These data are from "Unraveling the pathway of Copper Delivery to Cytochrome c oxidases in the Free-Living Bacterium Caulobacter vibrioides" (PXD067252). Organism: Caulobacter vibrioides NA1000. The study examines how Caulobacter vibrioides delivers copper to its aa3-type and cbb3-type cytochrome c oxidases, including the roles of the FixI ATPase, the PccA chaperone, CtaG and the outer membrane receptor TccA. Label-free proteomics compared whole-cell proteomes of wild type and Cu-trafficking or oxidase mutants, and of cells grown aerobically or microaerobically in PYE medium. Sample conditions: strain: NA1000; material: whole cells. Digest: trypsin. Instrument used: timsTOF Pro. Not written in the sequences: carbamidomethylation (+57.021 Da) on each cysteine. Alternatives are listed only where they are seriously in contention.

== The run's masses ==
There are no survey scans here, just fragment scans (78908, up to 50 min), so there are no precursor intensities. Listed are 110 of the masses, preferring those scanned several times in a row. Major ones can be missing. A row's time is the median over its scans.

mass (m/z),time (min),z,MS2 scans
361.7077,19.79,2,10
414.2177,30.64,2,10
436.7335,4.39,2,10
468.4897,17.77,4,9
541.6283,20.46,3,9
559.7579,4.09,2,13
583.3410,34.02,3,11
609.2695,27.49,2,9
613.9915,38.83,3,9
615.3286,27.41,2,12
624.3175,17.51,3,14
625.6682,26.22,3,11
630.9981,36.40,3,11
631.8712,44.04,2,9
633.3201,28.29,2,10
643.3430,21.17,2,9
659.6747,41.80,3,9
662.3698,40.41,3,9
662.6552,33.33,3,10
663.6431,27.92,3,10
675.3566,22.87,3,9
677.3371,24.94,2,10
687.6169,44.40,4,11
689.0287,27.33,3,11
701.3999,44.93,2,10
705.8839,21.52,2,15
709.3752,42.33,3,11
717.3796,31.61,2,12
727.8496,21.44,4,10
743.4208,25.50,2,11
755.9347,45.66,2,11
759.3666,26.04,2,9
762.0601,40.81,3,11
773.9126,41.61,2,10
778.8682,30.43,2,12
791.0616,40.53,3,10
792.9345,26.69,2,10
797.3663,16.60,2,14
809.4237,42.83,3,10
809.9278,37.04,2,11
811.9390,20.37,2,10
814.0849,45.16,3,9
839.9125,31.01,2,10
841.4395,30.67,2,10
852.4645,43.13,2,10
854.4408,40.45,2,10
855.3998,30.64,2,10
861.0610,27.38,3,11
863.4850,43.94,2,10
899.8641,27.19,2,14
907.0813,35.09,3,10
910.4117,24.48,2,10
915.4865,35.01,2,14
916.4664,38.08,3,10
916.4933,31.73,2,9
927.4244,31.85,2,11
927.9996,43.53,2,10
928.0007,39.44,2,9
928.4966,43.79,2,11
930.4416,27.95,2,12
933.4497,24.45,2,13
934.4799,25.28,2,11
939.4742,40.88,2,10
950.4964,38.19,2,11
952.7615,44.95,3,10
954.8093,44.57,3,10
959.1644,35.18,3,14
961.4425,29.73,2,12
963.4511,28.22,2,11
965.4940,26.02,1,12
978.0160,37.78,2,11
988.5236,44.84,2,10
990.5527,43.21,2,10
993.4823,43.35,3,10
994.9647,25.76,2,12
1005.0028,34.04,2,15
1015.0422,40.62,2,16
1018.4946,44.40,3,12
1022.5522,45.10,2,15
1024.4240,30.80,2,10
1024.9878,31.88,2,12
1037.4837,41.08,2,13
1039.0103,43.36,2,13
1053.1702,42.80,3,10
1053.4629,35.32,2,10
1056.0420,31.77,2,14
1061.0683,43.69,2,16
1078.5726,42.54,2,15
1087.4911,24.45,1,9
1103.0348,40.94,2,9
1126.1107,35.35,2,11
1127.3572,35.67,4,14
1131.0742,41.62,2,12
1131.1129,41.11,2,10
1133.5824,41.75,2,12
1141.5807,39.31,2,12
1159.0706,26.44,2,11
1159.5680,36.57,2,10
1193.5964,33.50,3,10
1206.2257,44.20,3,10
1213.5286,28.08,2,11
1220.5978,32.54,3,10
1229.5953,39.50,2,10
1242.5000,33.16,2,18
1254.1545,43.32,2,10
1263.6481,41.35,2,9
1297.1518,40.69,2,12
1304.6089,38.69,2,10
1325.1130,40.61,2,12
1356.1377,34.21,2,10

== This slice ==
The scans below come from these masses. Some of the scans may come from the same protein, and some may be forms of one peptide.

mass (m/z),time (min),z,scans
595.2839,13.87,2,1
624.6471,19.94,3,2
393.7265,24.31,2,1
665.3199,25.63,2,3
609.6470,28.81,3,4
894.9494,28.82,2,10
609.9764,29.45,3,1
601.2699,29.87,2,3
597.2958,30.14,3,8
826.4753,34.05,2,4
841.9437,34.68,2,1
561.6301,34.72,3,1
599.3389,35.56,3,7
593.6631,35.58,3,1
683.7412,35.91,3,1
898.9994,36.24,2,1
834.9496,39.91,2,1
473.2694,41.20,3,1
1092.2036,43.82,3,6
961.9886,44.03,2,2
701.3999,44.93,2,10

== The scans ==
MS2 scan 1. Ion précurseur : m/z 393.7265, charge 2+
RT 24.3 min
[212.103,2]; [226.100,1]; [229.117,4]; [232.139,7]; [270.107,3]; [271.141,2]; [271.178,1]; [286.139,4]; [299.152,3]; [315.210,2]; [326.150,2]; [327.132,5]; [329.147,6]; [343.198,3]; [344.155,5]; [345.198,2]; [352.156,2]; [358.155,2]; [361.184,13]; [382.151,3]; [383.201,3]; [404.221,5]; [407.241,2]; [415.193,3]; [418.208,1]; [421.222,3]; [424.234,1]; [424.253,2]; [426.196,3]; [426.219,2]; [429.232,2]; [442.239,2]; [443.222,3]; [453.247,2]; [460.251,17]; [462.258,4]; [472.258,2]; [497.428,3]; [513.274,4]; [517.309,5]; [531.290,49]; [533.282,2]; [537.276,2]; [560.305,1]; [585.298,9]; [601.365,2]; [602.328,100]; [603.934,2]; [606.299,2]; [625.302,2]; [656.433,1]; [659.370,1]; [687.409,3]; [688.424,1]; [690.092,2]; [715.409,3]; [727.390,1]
Ions assigned: 232.139 y2 +GR, 361.184 y3 +E, 460.251 y4 +V, 531.290 y5 +A, 602.328 y6 +A, 715.409 y7 +L, 344.155 y3-17, 442.239 y4-18, 443.222 y4-17, 513.274 y5-18, 585.298 y6-17, 229.117 VE internal, 286.139 VEG internal
Proposed peptide: ALAAVEGR [99%]
Source protein: Elongation factor Tu (tufA, Q99QM0)

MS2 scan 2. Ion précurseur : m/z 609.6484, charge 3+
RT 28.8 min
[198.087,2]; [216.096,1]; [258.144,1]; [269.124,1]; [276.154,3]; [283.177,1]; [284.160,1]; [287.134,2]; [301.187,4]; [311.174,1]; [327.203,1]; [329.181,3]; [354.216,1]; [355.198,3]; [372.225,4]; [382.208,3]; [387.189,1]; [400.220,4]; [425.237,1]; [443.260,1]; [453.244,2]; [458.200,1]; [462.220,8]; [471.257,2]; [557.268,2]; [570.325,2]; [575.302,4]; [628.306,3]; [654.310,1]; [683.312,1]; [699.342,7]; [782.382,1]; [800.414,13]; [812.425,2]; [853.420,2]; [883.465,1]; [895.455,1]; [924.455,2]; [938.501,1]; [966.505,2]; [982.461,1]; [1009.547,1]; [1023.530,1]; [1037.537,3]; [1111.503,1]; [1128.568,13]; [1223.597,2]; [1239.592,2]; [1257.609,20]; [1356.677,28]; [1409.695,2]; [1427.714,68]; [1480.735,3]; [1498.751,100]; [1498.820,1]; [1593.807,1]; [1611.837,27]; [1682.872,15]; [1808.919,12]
Ions assigned: 276.154 y2 +EK, 462.220 y4 +GE, 575.302 y5 +I, 800.414 y7 +PQ, 1128.568 y10 +GRD, 1257.609 y11 +E, 1356.677 y12 +V, 1427.714 y13 +A, 1498.751 y14 +A, 1611.837 y15 +L, 1682.872 y16 +A, 216.096 b3 +GSA, 329.181 b4 +L, 400.220 b5 +A, 471.257 b6 +A, 570.325 b7 +V, 258.144 y2-18, 387.189 y3-18, 1239.592 y11-18, 1409.695 y13-18, 1480.735 y14-18, 198.087 b3-18, 311.174 b4-18, 382.208 b5-18, 453.244 b6-18, 301.187 a4, 372.225 a5, 443.260 a6, 327.203 ALAA internal, 458.200 EGRD internal, 654.310 PQIGEE internal
Proposed peptide: GSALAAVEGRDPQIGEEK [99%]
Source protein: Elongation factor Tu (tufA, Q99QM0)

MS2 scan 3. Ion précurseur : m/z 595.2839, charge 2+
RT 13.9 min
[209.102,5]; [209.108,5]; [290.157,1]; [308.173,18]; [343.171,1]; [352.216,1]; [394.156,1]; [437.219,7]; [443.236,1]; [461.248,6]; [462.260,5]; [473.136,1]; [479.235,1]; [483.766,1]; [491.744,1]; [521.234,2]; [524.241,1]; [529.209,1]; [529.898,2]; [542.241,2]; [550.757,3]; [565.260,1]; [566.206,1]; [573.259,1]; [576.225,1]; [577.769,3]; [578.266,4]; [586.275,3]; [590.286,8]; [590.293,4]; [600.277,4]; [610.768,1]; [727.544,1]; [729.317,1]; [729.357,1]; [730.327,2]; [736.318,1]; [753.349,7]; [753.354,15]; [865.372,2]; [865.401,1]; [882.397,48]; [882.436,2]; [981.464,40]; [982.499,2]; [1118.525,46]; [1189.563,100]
Ions assigned: 461.248 y4, 590.286 y5 +E, 753.354 y6 +Y, 882.397 y7 +E, 981.464 y8 +V, 1118.525 y9 +H, 209.102 b2 +AH, 308.173 b3 +V, 437.219 b4 +E, 600.277 b5 +Y, 729.317 b6 +E, 343.171 y3-17, 443.236 y4-18, 573.259 y5-17, 736.318 y6-17, 865.372 y7-17, 550.757 y9-18^2, 290.157 b3-18, 586.275 precursor-18^2, 1189.563 precursor
Proposed peptide: AHVEYETANR [99%]
Source protein: Elongation factor Tu (tufA, Q99QM0)

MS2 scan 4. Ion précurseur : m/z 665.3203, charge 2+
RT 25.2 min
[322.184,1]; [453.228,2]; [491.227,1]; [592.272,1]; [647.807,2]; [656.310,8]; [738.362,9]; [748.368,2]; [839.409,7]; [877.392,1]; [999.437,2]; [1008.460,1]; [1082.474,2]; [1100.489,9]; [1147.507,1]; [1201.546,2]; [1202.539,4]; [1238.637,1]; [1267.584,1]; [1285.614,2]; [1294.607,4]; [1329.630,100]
Ions assigned: 322.184 y2 +FR, 453.228 y3 +M, 738.362 y6 +GVE, 839.409 y7 +T, 999.437 y8 +C, 1100.489 y9 +T, 1201.546 y10 +T, 491.227 b4, 592.272 b5 +T, 748.368 b7 +GV, 877.392 b8 +E, 1008.460 b9 +M, 1082.474 y9-18, 656.310 precursor-18^2, 1329.630 precursor
Proposed peptide: KTTCTGVEMFR [99%]
Source protein: Elongation factor Tu (tufA, Q99QM0)

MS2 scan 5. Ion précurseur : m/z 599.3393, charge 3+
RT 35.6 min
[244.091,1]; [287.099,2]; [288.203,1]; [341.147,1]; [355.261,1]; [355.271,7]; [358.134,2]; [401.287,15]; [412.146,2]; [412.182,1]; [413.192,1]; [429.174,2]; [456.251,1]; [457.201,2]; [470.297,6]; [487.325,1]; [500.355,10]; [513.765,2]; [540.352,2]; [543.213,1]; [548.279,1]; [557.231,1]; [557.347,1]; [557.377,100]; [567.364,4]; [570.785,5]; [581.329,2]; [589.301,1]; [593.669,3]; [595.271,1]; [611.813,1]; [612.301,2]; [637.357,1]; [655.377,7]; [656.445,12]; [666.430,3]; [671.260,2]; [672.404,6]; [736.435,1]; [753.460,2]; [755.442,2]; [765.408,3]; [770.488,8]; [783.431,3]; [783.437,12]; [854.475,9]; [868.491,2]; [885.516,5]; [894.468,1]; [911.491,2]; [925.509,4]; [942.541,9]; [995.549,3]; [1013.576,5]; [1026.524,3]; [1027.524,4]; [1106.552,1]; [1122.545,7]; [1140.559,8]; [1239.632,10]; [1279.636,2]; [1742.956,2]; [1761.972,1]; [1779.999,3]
Ions assigned: 288.203 y2 +LR, 401.287 y3 +L, 500.355 y4 +V, 557.377 y5 +G, 656.445 y6 +V, 770.488 y7 +N, 885.516 y8 +D, 942.541 y9 +G, 1013.576 y10 +A, 355.271 b3 +KLL, 470.297 b4 +D, 655.377 b6 +QG, 783.437 b7 +Q, 854.475 b8 +A, 911.491 b9 +G, 456.251 b9^2, 1026.524 b10 +D, 513.765 b10^2, 1140.559 b11 +N, 570.785 b11^2, 1239.632 b12 +V, 540.352 y5-17, 753.460 y7-17, 868.491 y8-17, 925.509 y9-17, 581.329 b5-17, 894.468 b9-17, 1122.545 b11-18, 611.813 b12-17^2, 1279.636 b13-17, 755.442 a7, 593.669 precursor-17^3, 244.091 DQ internal, 287.099 GDN internal, 358.134 AGDN internal, 429.174 DQGQ internal
Proposed peptide: KLLDQGQAGDNVGVLLR [99%]
Source protein: Elongation factor Tu (tufA, Q99QM0)

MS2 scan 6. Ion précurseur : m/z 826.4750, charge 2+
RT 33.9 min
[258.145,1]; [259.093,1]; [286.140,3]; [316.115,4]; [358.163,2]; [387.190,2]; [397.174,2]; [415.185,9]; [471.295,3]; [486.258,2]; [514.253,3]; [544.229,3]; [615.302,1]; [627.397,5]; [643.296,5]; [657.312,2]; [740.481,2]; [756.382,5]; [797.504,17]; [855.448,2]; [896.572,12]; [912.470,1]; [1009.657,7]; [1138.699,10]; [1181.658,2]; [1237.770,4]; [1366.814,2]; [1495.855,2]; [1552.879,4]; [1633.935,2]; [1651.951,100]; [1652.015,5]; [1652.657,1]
Ions assigned: 471.295 y4, 627.397 y5 +R, 740.481 y6 +I, 797.504 y7 +G, 896.572 y8 +V, 1009.657 y9 +I, 1138.699 y10 +E, 1237.770 y11 +V, 1366.814 y12 +E, 1495.855 y13 +E, 1552.879 y14 +G, 286.140 b3 +VGE, 415.185 b4 +E, 514.253 b5 +V, 643.296 b6 +E, 756.382 b7 +I, 855.448 b8 +V, 912.470 b9 +G, 1181.658 b11 +IR, 397.174 b4-18, 258.145 a3, 387.190 a4, 486.258 a5, 615.302 a6, 1651.951 precursor, 259.093 EE internal, 316.115 GEE internal, 358.163 EEV internal
Proposed peptide: VGEEVEIVGIRPVQK [99%]
Source protein: Elongation factor Tu (tufA, Q99QM0)

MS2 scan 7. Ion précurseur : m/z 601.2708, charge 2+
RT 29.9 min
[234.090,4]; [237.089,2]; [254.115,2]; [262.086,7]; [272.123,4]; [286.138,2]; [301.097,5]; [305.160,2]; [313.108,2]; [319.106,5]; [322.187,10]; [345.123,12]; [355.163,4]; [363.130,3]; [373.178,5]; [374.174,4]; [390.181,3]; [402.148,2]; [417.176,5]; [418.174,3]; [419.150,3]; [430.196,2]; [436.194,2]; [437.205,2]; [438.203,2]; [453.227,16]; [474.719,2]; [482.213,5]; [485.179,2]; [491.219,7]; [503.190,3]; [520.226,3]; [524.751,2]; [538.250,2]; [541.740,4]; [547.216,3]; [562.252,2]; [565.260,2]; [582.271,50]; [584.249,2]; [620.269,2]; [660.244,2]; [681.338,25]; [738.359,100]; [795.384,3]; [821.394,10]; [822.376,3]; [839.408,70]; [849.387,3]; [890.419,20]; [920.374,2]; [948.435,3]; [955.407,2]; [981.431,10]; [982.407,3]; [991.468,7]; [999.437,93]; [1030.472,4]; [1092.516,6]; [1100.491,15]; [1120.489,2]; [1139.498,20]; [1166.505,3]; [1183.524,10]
Relative to scan 4, this peptide measures about 128.10 Da lighter. The peaks in common include that scan's y2, y3, y6, y7, y8 and y9. Shifted by that mass: scan 4's b4 to 363.130 (b3 here), b7 to 620.269 (b6 here).
Ions assigned: 322.187 y2 +FR, 453.227 y3 +M, 582.271 y4 +E, 681.338 y5 +V, 738.359 y6 +G, 839.408 y7 +T, 999.437 y8 +C, 1100.491 y9 +T, 363.130 b3 +TTC, 620.269 b6 +TGV, 305.160 y2-17, 821.394 y7-18, 822.376 y7-17, 981.431 y8-18, 982.407 y8-17, 491.219 y8-18^2, 541.740 y9-18^2, 345.123 b3-18, 503.190 b5-18, 234.090 TC-28 internal, 262.086 TC internal, 286.138 GVE internal, 301.097 CTG-18 internal, 319.106 CTG internal, 418.174 CTGV internal
Proposed peptide: TTCTGVEMFR [99%]
Source protein: Elongation factor Tu (tufA, Q99QM0)

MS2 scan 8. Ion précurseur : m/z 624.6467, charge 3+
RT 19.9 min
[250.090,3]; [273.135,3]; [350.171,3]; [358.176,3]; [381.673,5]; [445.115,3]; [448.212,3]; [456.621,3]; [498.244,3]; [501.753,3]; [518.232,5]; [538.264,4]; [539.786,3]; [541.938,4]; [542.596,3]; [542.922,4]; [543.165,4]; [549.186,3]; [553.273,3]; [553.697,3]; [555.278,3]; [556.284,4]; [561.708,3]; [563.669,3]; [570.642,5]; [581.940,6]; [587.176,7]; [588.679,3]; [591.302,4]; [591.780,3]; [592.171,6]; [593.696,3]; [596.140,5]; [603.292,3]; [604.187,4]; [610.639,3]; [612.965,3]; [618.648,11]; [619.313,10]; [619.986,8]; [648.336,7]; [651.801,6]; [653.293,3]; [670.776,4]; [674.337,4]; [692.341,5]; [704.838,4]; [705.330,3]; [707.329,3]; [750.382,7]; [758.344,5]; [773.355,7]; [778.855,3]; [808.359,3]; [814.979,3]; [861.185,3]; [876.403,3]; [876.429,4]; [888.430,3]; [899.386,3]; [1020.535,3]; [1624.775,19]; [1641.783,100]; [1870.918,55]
Ions assigned: 555.278 y5, 692.341 y6 +H, 1020.535 y10, 704.838 y13^2 +CN(deam)I, 773.355 y14^2 +H, 538.264 y5-17, 674.337 y6-18, 501.753 y10-18^2, 1624.775 y15-18, 553.273 b10-18^2, 618.648 precursor-18^3
Proposed peptide: TKPHCN(deam)IGTIGHVDHGK [40%]
Source protein: Elongation factor Tu (tufA, Q99QM0), if the peptide is right

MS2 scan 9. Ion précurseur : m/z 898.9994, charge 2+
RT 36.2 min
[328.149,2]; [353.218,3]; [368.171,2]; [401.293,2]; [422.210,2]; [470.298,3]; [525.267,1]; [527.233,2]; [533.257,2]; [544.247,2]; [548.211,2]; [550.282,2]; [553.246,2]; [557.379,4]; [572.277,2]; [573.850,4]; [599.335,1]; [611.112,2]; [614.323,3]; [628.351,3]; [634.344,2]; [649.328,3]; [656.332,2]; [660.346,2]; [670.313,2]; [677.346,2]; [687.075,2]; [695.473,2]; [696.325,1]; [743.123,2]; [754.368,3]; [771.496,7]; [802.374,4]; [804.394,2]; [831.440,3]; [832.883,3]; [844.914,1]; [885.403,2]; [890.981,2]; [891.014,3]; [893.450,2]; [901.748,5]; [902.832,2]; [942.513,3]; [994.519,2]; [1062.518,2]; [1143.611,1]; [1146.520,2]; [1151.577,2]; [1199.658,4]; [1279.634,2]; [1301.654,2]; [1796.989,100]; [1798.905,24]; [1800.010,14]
Ions assigned: 401.293 y3 +LLR, 557.379 y5 +GV, 470.298 b4, 599.335 b5 +Q(deam), 649.328 b13^2, 1279.634 b13-18, 1796.989 precursor
Proposed peptide: KLLDQ(deam)GQAGDNVGVLLR [25%]; else KLLDQGQAGDN(deam)VGVLLR [15%]; else KLLDQGQ(deam)AGDNVGVLLR [15%]
Source protein: Elongation factor Tu (tufA, Q99QM0), if the peptide is right

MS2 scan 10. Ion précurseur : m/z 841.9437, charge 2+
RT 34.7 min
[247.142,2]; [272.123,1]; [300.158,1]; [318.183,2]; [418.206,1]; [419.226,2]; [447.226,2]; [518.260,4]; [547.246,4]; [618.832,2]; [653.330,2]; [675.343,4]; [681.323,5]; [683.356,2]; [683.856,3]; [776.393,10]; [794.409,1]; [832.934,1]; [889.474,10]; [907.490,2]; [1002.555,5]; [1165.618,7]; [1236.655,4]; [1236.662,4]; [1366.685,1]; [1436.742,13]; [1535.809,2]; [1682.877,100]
Ions assigned: 418.206 y4, 547.246 y5 +E, 675.343 y6 +K, 776.393 y7 +T, 889.474 y8 +L, 1002.555 y9 +I, 1165.618 y10 +Y, 1236.655 y11 +A, 618.832 y11^2, 683.356 y12^2 +E, 1436.742 y13 +A, 1535.809 y14 +V, 247.142 b2 +FV, 318.183 b3 +A, 447.226 b4 +E, 518.260 b5 +A, 681.323 b6 +Y, 794.409 b7 +I, 907.490 b8 +L, 419.226 a4, 653.330 a6, 832.934 precursor-18^2, 1682.877 precursor, 272.123 AEA internal, 300.158 VAE internal, 683.856 y12^2+i
Proposed peptide: FVAEAYILTKEEGGR [99%]
Source protein: Elongation factor Tu (tufA, Q99QM0)

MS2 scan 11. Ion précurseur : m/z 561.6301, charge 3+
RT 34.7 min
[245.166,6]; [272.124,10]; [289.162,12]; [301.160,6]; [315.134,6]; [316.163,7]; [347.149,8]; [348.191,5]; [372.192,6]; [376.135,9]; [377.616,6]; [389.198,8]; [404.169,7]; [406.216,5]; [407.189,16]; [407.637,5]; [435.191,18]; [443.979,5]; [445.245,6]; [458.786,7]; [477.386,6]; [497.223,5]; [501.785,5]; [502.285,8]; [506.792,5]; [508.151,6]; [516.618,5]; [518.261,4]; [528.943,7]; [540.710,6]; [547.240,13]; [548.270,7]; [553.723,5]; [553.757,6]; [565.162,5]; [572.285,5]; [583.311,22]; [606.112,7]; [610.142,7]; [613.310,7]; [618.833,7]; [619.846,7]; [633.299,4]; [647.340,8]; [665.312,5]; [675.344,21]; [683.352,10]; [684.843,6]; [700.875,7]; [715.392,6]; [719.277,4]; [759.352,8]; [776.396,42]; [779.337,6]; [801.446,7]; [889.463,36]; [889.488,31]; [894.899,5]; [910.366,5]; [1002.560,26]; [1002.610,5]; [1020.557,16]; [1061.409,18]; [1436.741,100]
Same neutral mass as scan 10, in a different charge state and at about the same time. Shared peaks include scan 10's y5, y6, y7, y8, y9, y11^2, y12^2 and y13.
Ions assigned: 289.162 y3 +GGR, 547.240 y5 +EE, 675.344 y6 +K, 776.396 y7 +T, 889.463 y8 +L, 445.245 y8^2, 1002.560 y9 +I, 501.785 y9^2, 583.311 y10^2 +Y, 618.833 y11^2 +A, 683.352 y12^2 +E, 1436.741 y13 +A, 518.261 b5, 759.352 y7-17, 889.488 b8-18, 272.124 AEA internal, 348.191 AYI internal, 435.191 AEAY internal
Proposed peptide: FVAEAYILTKEEGGR [99%]
Source protein: Elongation factor Tu (tufA, Q99QM0)

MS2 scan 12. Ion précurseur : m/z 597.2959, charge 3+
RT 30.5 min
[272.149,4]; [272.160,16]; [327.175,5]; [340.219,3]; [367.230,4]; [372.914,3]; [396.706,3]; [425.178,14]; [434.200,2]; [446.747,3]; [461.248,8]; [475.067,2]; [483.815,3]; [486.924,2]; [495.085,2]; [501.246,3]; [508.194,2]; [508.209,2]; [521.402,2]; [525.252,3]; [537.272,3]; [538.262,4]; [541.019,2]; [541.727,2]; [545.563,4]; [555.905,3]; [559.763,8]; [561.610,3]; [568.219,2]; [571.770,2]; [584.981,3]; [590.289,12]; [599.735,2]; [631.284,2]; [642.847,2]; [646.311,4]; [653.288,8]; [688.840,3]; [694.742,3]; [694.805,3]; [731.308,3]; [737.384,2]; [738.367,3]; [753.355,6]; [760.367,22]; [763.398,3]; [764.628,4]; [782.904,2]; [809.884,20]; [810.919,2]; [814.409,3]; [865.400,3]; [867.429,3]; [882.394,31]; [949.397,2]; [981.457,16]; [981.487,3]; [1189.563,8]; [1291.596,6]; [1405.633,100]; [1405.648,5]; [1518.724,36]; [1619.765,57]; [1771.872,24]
Ions assigned: 461.248 y4, 590.289 y5 +E, 753.355 y6 +Y, 882.394 y7 +E, 981.457 y8 +V, 559.763 y9^2 +H, 1189.563 y10 +A, 1405.633 y12 +N(deam)T, 1518.724 y13 +I, 1619.765 y14 +T, 272.160 b3 +GIT, 694.805 y12-17^2, 367.230 b4-18, 425.178 N(deam)TAH internal
Proposed peptide: GITIN(deam)TAHVEYETANR [45%]
Source protein: Elongation factor Tu (tufA, Q99QM0), if the peptide is right

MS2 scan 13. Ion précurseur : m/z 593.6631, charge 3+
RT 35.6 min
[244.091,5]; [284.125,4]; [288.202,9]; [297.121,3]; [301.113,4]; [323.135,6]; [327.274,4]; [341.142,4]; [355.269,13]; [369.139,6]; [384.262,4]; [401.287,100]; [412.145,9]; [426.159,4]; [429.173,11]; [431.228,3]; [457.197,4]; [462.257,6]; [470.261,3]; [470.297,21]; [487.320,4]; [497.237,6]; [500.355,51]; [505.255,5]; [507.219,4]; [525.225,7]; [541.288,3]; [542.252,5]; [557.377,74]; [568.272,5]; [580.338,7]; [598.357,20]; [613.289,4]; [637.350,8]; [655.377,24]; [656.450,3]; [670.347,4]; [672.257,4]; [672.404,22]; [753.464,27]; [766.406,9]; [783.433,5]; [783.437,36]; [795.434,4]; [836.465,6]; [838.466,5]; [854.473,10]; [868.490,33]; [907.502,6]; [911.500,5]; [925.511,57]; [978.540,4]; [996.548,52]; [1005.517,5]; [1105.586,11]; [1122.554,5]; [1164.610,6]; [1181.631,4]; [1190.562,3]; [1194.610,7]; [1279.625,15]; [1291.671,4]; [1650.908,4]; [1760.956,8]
Compared with scan 5, this peptide measures about 17.03 Da lighter. Recurring here: scan 5's b7, b8, b9, y2, y3, y4, y5 and y6. Moved by the same mass: that scan's y7 to 753.464, y8 to 868.490, y9 to 925.511, y10 to 996.548.
Ions assigned: 288.202 y2 +LR, 401.287 y3 +L, 500.355 y4 +V, 557.377 y5 +G, 656.450 y6 +V, 753.464 y7 +N(-nh3), 868.490 y8 +D, 925.511 y9 +G, 996.548 y10 +A, 1181.631 y12 +GQ, 355.269 b3 +KLL, 470.297 b4 +D, 598.357 b5 +Q, 655.377 b6 +G, 783.437 b7 +Q, 854.473 b8 +A, 911.500 b9 +G, 1279.625 b13, 384.262 y3-17, 907.502 y9-18, 978.540 y10-18, 1164.610 y12-17, 1291.671 y13-18, 766.406 b7-17, 836.465 b8-18, 505.255 b10-17^2, 327.274 a3, 244.091 DQ internal, 301.113 DQG internal, 369.139 GDN(-nh3)V internal, 429.173 DQGQ internal, 470.261 LLDQ internal
Proposed peptide: KLLDQGQAGDN(-nh3)VGVLLR [75%]
Source protein: Elongation factor Tu (tufA, Q99QM0), if the peptide is right

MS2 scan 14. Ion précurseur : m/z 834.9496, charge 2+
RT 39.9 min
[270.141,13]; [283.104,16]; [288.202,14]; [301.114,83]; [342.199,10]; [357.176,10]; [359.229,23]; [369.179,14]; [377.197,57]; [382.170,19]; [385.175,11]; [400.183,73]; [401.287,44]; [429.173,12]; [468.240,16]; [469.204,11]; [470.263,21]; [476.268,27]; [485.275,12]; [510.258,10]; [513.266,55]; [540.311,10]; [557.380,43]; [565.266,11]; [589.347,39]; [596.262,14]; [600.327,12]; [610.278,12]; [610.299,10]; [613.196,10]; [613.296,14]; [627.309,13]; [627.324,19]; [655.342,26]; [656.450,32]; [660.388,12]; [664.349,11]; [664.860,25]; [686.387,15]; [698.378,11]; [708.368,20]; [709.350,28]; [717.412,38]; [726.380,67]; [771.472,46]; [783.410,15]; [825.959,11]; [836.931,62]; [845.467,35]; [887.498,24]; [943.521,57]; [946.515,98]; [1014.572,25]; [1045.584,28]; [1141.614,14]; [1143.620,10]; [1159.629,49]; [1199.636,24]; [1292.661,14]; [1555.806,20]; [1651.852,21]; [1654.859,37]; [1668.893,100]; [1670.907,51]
Against scan 5, this peptide measures about 127.11 Da lighter. Recurring here: scan 5's y2, y3, y5 and y6.
Ions assigned: 288.202 y2 +LR, 401.287 y3 +L, 557.380 y5 +GV, 656.450 y6 +V, 771.472 y7 +N(deam), 943.521 y9 +GD, 1014.572 y10 +A, 1199.636 y12 +GQ, 600.327 y12^2, 664.349 y13^2 +Q, 1555.806 y15 +LD, 342.199 b3 +LLD, 470.263 b4 +Q, 655.342 b6 +GQ, 726.380 b7 +A, 783.410 b8 +G, 510.258 b5-17, 708.368 b7-18, 709.350 b7-17, 825.959 precursor-18^2, 1668.893 precursor, 301.114 DQG internal, 357.176 LDQ internal, 429.173 DQGQ internal
Proposed peptide: LLDQGQAGDN(deam)VGVLLR [99%]
Source protein: Elongation factor Tu (tufA, Q99QM0)

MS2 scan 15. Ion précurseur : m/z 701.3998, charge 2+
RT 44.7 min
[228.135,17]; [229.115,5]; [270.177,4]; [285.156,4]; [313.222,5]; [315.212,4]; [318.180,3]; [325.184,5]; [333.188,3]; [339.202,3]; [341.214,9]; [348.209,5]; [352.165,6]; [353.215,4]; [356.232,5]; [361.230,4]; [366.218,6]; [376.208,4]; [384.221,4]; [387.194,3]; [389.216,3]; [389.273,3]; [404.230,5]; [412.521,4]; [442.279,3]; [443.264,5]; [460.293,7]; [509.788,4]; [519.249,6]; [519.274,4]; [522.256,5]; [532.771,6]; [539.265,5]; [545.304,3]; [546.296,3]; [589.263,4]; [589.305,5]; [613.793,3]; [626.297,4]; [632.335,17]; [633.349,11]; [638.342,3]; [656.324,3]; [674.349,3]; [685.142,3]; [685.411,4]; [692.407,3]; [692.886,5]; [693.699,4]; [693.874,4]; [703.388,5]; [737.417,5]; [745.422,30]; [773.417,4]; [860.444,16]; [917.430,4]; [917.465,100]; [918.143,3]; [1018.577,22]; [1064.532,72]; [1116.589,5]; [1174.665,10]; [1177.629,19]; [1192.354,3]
Ions assigned: 539.265 y4, 1018.577 y9, 509.788 y9^2, 1174.665 y11 +GV, 228.135 b2 +QV, 285.156 b3 +G, 384.221 b4 +V, 366.218 b4-18, 356.232 a4, 692.886 precursor-17^2
Proposed peptide: QVGVPALVVFMNK [90%]
Source protein: Elongation factor Tu (tufA, Q99QM0)

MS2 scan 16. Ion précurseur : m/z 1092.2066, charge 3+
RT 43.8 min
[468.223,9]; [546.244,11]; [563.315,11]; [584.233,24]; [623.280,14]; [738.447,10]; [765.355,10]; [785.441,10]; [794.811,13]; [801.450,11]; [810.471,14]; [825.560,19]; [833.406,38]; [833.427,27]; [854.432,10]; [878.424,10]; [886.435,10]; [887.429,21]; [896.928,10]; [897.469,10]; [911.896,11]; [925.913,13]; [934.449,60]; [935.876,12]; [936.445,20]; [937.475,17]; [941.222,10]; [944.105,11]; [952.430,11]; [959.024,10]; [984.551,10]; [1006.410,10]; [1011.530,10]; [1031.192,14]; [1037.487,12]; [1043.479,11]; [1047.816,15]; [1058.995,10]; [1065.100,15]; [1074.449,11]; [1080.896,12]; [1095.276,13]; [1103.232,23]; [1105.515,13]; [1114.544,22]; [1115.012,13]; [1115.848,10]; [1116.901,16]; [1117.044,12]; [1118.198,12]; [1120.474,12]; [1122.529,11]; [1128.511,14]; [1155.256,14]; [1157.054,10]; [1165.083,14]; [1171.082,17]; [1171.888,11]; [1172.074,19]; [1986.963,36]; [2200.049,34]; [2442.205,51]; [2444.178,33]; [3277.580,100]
Ions assigned: 623.280 y5, 833.406 y7 +PI, 934.449 y8 +T, 2200.049 y20, 765.355 b14^2, 886.435 b16^2 +EL, 1114.544 b20^2, 1171.082 b21^2 +I, 2442.205 b22 +T, 1043.479 y19-17^2, 1011.530 b9-64, 1105.515 b20-18^2, 584.233 PGDNAE internal
Proposed peptide: LREGVEMIM(ox)PGDNAELDVELITPIAM(ox)EEK [50%]; else LREGVEM(ox)IMPGDNAELDVELITPIAM(ox)EEK [40%]
Source protein: Elongation factor Tu (tufA, Q99QM0)

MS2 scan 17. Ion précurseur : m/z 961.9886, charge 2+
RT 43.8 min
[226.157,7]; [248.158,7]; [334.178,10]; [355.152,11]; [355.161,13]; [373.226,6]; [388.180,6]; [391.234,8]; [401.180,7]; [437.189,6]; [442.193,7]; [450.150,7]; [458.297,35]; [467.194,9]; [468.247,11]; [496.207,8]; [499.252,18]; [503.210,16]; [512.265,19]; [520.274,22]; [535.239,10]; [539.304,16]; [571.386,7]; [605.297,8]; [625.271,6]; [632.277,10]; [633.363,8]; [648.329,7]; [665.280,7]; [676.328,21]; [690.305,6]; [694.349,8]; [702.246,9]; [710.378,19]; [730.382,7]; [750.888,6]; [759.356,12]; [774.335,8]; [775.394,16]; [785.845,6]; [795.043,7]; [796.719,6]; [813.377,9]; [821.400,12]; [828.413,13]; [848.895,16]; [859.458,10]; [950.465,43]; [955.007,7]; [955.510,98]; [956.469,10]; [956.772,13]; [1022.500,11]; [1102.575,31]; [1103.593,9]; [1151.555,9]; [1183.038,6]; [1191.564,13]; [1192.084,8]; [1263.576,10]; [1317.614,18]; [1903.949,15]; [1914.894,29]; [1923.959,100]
Ions assigned: 248.158 y2 +TK, 458.297 y4 +PI, 571.386 y5 +I, 955.510 y9, 1102.575 y10 +F, 821.400 b7, 512.265 b5-18, 950.465 b8-18
Proposed peptide: ELLSSYQFPGDDIPITK [90%]
Source protein: Elongation factor Tu (tufA, Q99QM0)
Looks chimeric with: IYGLDNVQAGEMLEFPK (2+, m/z 962.48): 334.178 b3, 391.234 y3, 520.274 y4, 633.363 y5, 676.328 b6, 775.394 b7

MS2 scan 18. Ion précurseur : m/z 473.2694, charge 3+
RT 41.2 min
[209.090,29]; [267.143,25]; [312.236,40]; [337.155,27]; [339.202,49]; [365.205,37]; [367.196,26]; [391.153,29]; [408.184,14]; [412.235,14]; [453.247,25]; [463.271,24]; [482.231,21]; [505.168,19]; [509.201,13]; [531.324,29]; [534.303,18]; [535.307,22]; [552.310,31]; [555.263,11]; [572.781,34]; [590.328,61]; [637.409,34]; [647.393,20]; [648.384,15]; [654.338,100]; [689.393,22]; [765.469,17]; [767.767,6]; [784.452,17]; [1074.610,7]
Ions assigned: 408.184 y3 +M(ox)NK, 555.263 y4 +F, 654.338 y5 +V, 552.310 b6, 590.328 y5-64, 267.143 b3-18, 367.196 b4-17, 463.271 b5-18, 534.303 b6-18, 647.393 b7-18, 648.384 b7-17
Proposed peptide: QVGVPALVVFM(ox)NK [90%]
Source protein: Elongation factor Tu (tufA, Q99QM0)

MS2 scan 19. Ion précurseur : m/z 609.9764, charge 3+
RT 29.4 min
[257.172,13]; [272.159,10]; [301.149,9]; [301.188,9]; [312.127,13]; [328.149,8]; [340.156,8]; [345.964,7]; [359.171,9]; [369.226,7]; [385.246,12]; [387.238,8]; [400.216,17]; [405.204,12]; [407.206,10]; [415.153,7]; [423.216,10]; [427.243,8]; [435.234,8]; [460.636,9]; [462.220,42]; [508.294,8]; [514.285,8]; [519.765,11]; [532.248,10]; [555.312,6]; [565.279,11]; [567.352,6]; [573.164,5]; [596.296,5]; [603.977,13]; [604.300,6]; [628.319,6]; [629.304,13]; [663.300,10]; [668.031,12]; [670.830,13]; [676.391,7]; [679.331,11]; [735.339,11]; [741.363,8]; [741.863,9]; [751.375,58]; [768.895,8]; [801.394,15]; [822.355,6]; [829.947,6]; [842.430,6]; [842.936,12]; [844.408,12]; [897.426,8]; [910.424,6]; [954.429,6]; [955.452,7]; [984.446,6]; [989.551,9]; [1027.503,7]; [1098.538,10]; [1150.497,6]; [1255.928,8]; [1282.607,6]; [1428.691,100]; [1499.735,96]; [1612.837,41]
Compared with scan 2, the neutral mass is about 0.98 Da heavier. The peaks in common include scan 2's b5 and y4. Moved by the same mass: that scan's y7 to 801.394, y13 to 1428.691, y14 to 1499.735, y15 to 1612.837.
Ions assigned: 405.204 y3 +EEK, 462.220 y4 +G, 801.394 y7 +PQ(deam)I, 565.279 y10^2 +GRD, 679.331 y12^2 +VE, 1428.691 y13 +A, 1499.735 y14 +A, 1612.837 y15 +L, 842.430 y16^2 +A, 400.216 b5, 1027.503 b11, 670.830 y12-17^2, 741.363 y14-18^2, 741.863 y14-17^2, 603.977 precursor-18^3, 604.300 precursor-17^3, 272.159 SAL internal, 842.936 y16^2+i
Proposed peptide: GSALAAVEGRDPQ(deam)IGEEK [95%]
Source protein: Elongation factor Tu (tufA, Q99QM0)

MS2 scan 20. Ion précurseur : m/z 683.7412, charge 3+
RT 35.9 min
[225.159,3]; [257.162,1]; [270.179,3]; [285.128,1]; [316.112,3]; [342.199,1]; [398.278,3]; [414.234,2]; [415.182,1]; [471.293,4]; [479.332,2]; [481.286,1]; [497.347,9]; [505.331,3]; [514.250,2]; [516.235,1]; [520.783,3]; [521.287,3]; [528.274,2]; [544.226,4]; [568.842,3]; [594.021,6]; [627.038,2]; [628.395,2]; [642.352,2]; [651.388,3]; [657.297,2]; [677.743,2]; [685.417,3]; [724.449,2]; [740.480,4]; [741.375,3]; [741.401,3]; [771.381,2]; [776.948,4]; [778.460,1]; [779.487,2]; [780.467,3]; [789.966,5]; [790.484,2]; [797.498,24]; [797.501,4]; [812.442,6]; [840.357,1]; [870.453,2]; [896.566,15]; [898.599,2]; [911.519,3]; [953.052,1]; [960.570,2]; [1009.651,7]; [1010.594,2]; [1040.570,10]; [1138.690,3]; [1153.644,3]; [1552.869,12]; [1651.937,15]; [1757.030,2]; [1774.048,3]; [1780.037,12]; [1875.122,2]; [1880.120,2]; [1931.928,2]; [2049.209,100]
Compared with scan 6, the neutral mass is about 397.27 Da heavier. The peaks in common include that scan's y4, y6, y7, y8, y9, y10 and y14. Shifted by that mass: that scan's b4 to 812.442 (b8 here), b5 to 911.519 (b9 here), b6 to 1040.570 (b10 here), b7 to 1153.644 (b11 here).
Ions assigned: 471.293 y4, 740.480 y6 +IR, 797.498 y7 +G, 896.566 y8 +V, 1009.651 y9 +I, 505.331 y9^2, 1138.690 y10 +E, 1552.869 y14, 776.948 y14^2, 1651.937 y15 +V, 1780.037 y16 +K, 627.038 y17^3 +V, 270.179 b3 +GIV, 398.278 b4 +K, 497.347 b5 +V, 812.442 b8 +GEE, 911.519 b9 +V, 1040.570 b10 +E, 520.783 b10^2, 1153.644 b11 +I, 789.966 b15^2, 257.162 y2-18, 780.467 y7-17, 479.332 b5-18, 1757.030 b17-18, 677.743 precursor-18^3, 2049.209 precursor, 316.112 GEE internal, 414.234 KVGE internal, 415.182 VGEE internal, 481.286 RPVQ internal
Proposed peptide: GIVKVGEEVEIVGIRPVQK [99%]
Source protein: Elongation factor Tu (tufA, Q99QM0)

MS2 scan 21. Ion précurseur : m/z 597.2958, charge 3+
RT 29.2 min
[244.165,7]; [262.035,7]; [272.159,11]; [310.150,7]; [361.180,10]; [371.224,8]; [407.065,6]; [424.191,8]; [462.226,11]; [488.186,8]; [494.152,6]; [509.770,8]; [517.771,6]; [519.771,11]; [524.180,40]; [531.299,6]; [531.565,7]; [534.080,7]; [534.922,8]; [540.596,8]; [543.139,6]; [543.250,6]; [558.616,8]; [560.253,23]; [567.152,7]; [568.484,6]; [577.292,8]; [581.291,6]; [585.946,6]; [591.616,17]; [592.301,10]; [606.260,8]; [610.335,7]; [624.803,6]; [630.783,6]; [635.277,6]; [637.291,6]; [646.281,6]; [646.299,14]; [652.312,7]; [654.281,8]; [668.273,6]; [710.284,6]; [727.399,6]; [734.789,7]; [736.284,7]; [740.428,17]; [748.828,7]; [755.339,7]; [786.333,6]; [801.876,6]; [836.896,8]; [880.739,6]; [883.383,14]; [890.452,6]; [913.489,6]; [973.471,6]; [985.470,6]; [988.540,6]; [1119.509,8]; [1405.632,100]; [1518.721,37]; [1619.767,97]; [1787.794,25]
Ions assigned: 361.180 y3 +AN(deam)R, 462.226 y4 +T, 883.383 y7 +EYE, 1119.509 y9 +HV, 560.253 y9^2, 646.299 y11^2 +TA, 1405.632 y12 +N, 1518.721 y13 +I, 1619.767 y14 +T, 540.596 y14^3, 272.159 b3 +GIT, 637.291 y11-18^2, 801.876 y14-17^2, 509.770 b10-18^2, 244.165 a3, 591.616 precursor-17^3, 310.150 TAH internal, 424.191 NTAH internal
Proposed peptide: GITINTAHVEYETAN(deam)R [95%]
Source protein: Elongation factor Tu (tufA, Q99QM0)

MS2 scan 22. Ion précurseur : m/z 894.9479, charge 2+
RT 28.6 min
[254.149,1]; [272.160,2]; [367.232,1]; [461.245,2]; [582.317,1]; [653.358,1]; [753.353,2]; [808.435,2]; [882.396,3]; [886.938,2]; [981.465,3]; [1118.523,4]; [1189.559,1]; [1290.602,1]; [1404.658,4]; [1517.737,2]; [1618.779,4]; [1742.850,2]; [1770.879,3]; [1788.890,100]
Against scan 21, the neutral mass is about 0.98 Da lighter. The peaks in common include scan 21's b3. Shifted by that mass: that scan's y4 to 461.245, y7 to 882.396, y9 to 1118.523, y12 to 1404.658, y13 to 1517.737.
Ions assigned: 461.245 y4, 753.353 y6 +YE, 882.396 y7 +E, 981.465 y8 +V, 1118.523 y9 +H, 1189.559 y10 +A, 1290.602 y11 +T, 1404.658 y12 +N, 1517.737 y13 +I, 1618.779 y14 +T, 272.160 b3 +GIT, 808.435 b8, 254.149 b3-18, 367.232 b4-18, 582.317 b6-18, 653.358 b7-18, 1788.890 precursor
Proposed peptide: GITINTAHVEYETANR [99%]
Source protein: Elongation factor Tu (tufA, Q99QM0)

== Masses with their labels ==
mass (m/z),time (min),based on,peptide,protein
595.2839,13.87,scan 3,AHVEYETANR,tufA
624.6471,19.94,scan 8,TKPHCN(deam)IGTIGHVDHGK (only a guess),"tufA, if the peptide is right"
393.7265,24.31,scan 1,ALAAVEGR,tufA
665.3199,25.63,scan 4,KTTCTGVEMFR,tufA
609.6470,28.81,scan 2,GSALAAVEGRDPQIGEEK,tufA
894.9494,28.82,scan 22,GITINTAHVEYETANR,tufA
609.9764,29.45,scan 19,GSALAAVEGRDPQ(deam)IGEEK,tufA
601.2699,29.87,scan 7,TTCTGVEMFR,tufA
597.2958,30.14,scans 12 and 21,GITINTAHVEYETAN(deam)R,tufA
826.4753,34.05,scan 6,VGEEVEIVGIRPVQK,tufA
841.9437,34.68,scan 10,FVAEAYILTKEEGGR,tufA
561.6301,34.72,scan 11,FVAEAYILTKEEGGR,tufA
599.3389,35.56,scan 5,KLLDQGQAGDNVGVLLR,tufA
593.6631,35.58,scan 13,KLLDQGQAGDN(-nh3)VGVLLR (uncertain),"tufA, if the peptide is right"
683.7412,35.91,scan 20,GIVKVGEEVEIVGIRPVQK,tufA
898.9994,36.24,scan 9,KLLDQ(deam)GQAGDNVGVLLR (only a guess),"tufA, if the peptide is right"
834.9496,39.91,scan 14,LLDQGQAGDN(deam)VGVLLR,tufA
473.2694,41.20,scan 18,QVGVPALVVFM(ox)NK,tufA
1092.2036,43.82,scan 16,LREGVEMIM(ox)PGDNAELDVELITPIAM(ox)EEK (site uncertain),tufA
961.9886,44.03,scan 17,ELLSSYQFPGDDIPITK,tufA
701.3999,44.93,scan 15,QVGVPALVVFMNK,tufA

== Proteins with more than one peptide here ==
- Scans 1, 2, 3, 4, 5, 6, 7, 10, 11, 14, 15, 16, 17, 18, 19, 20, 21 and 22: 14 peptides of Elongation factor Tu (tufA, Q99QM0). These scans cover residues 60-75, 125-137, 156-190, 237-282, 307-321 and 346-374 of its 396 residues. Scans 8, 9, 12 and 13 may belong here too.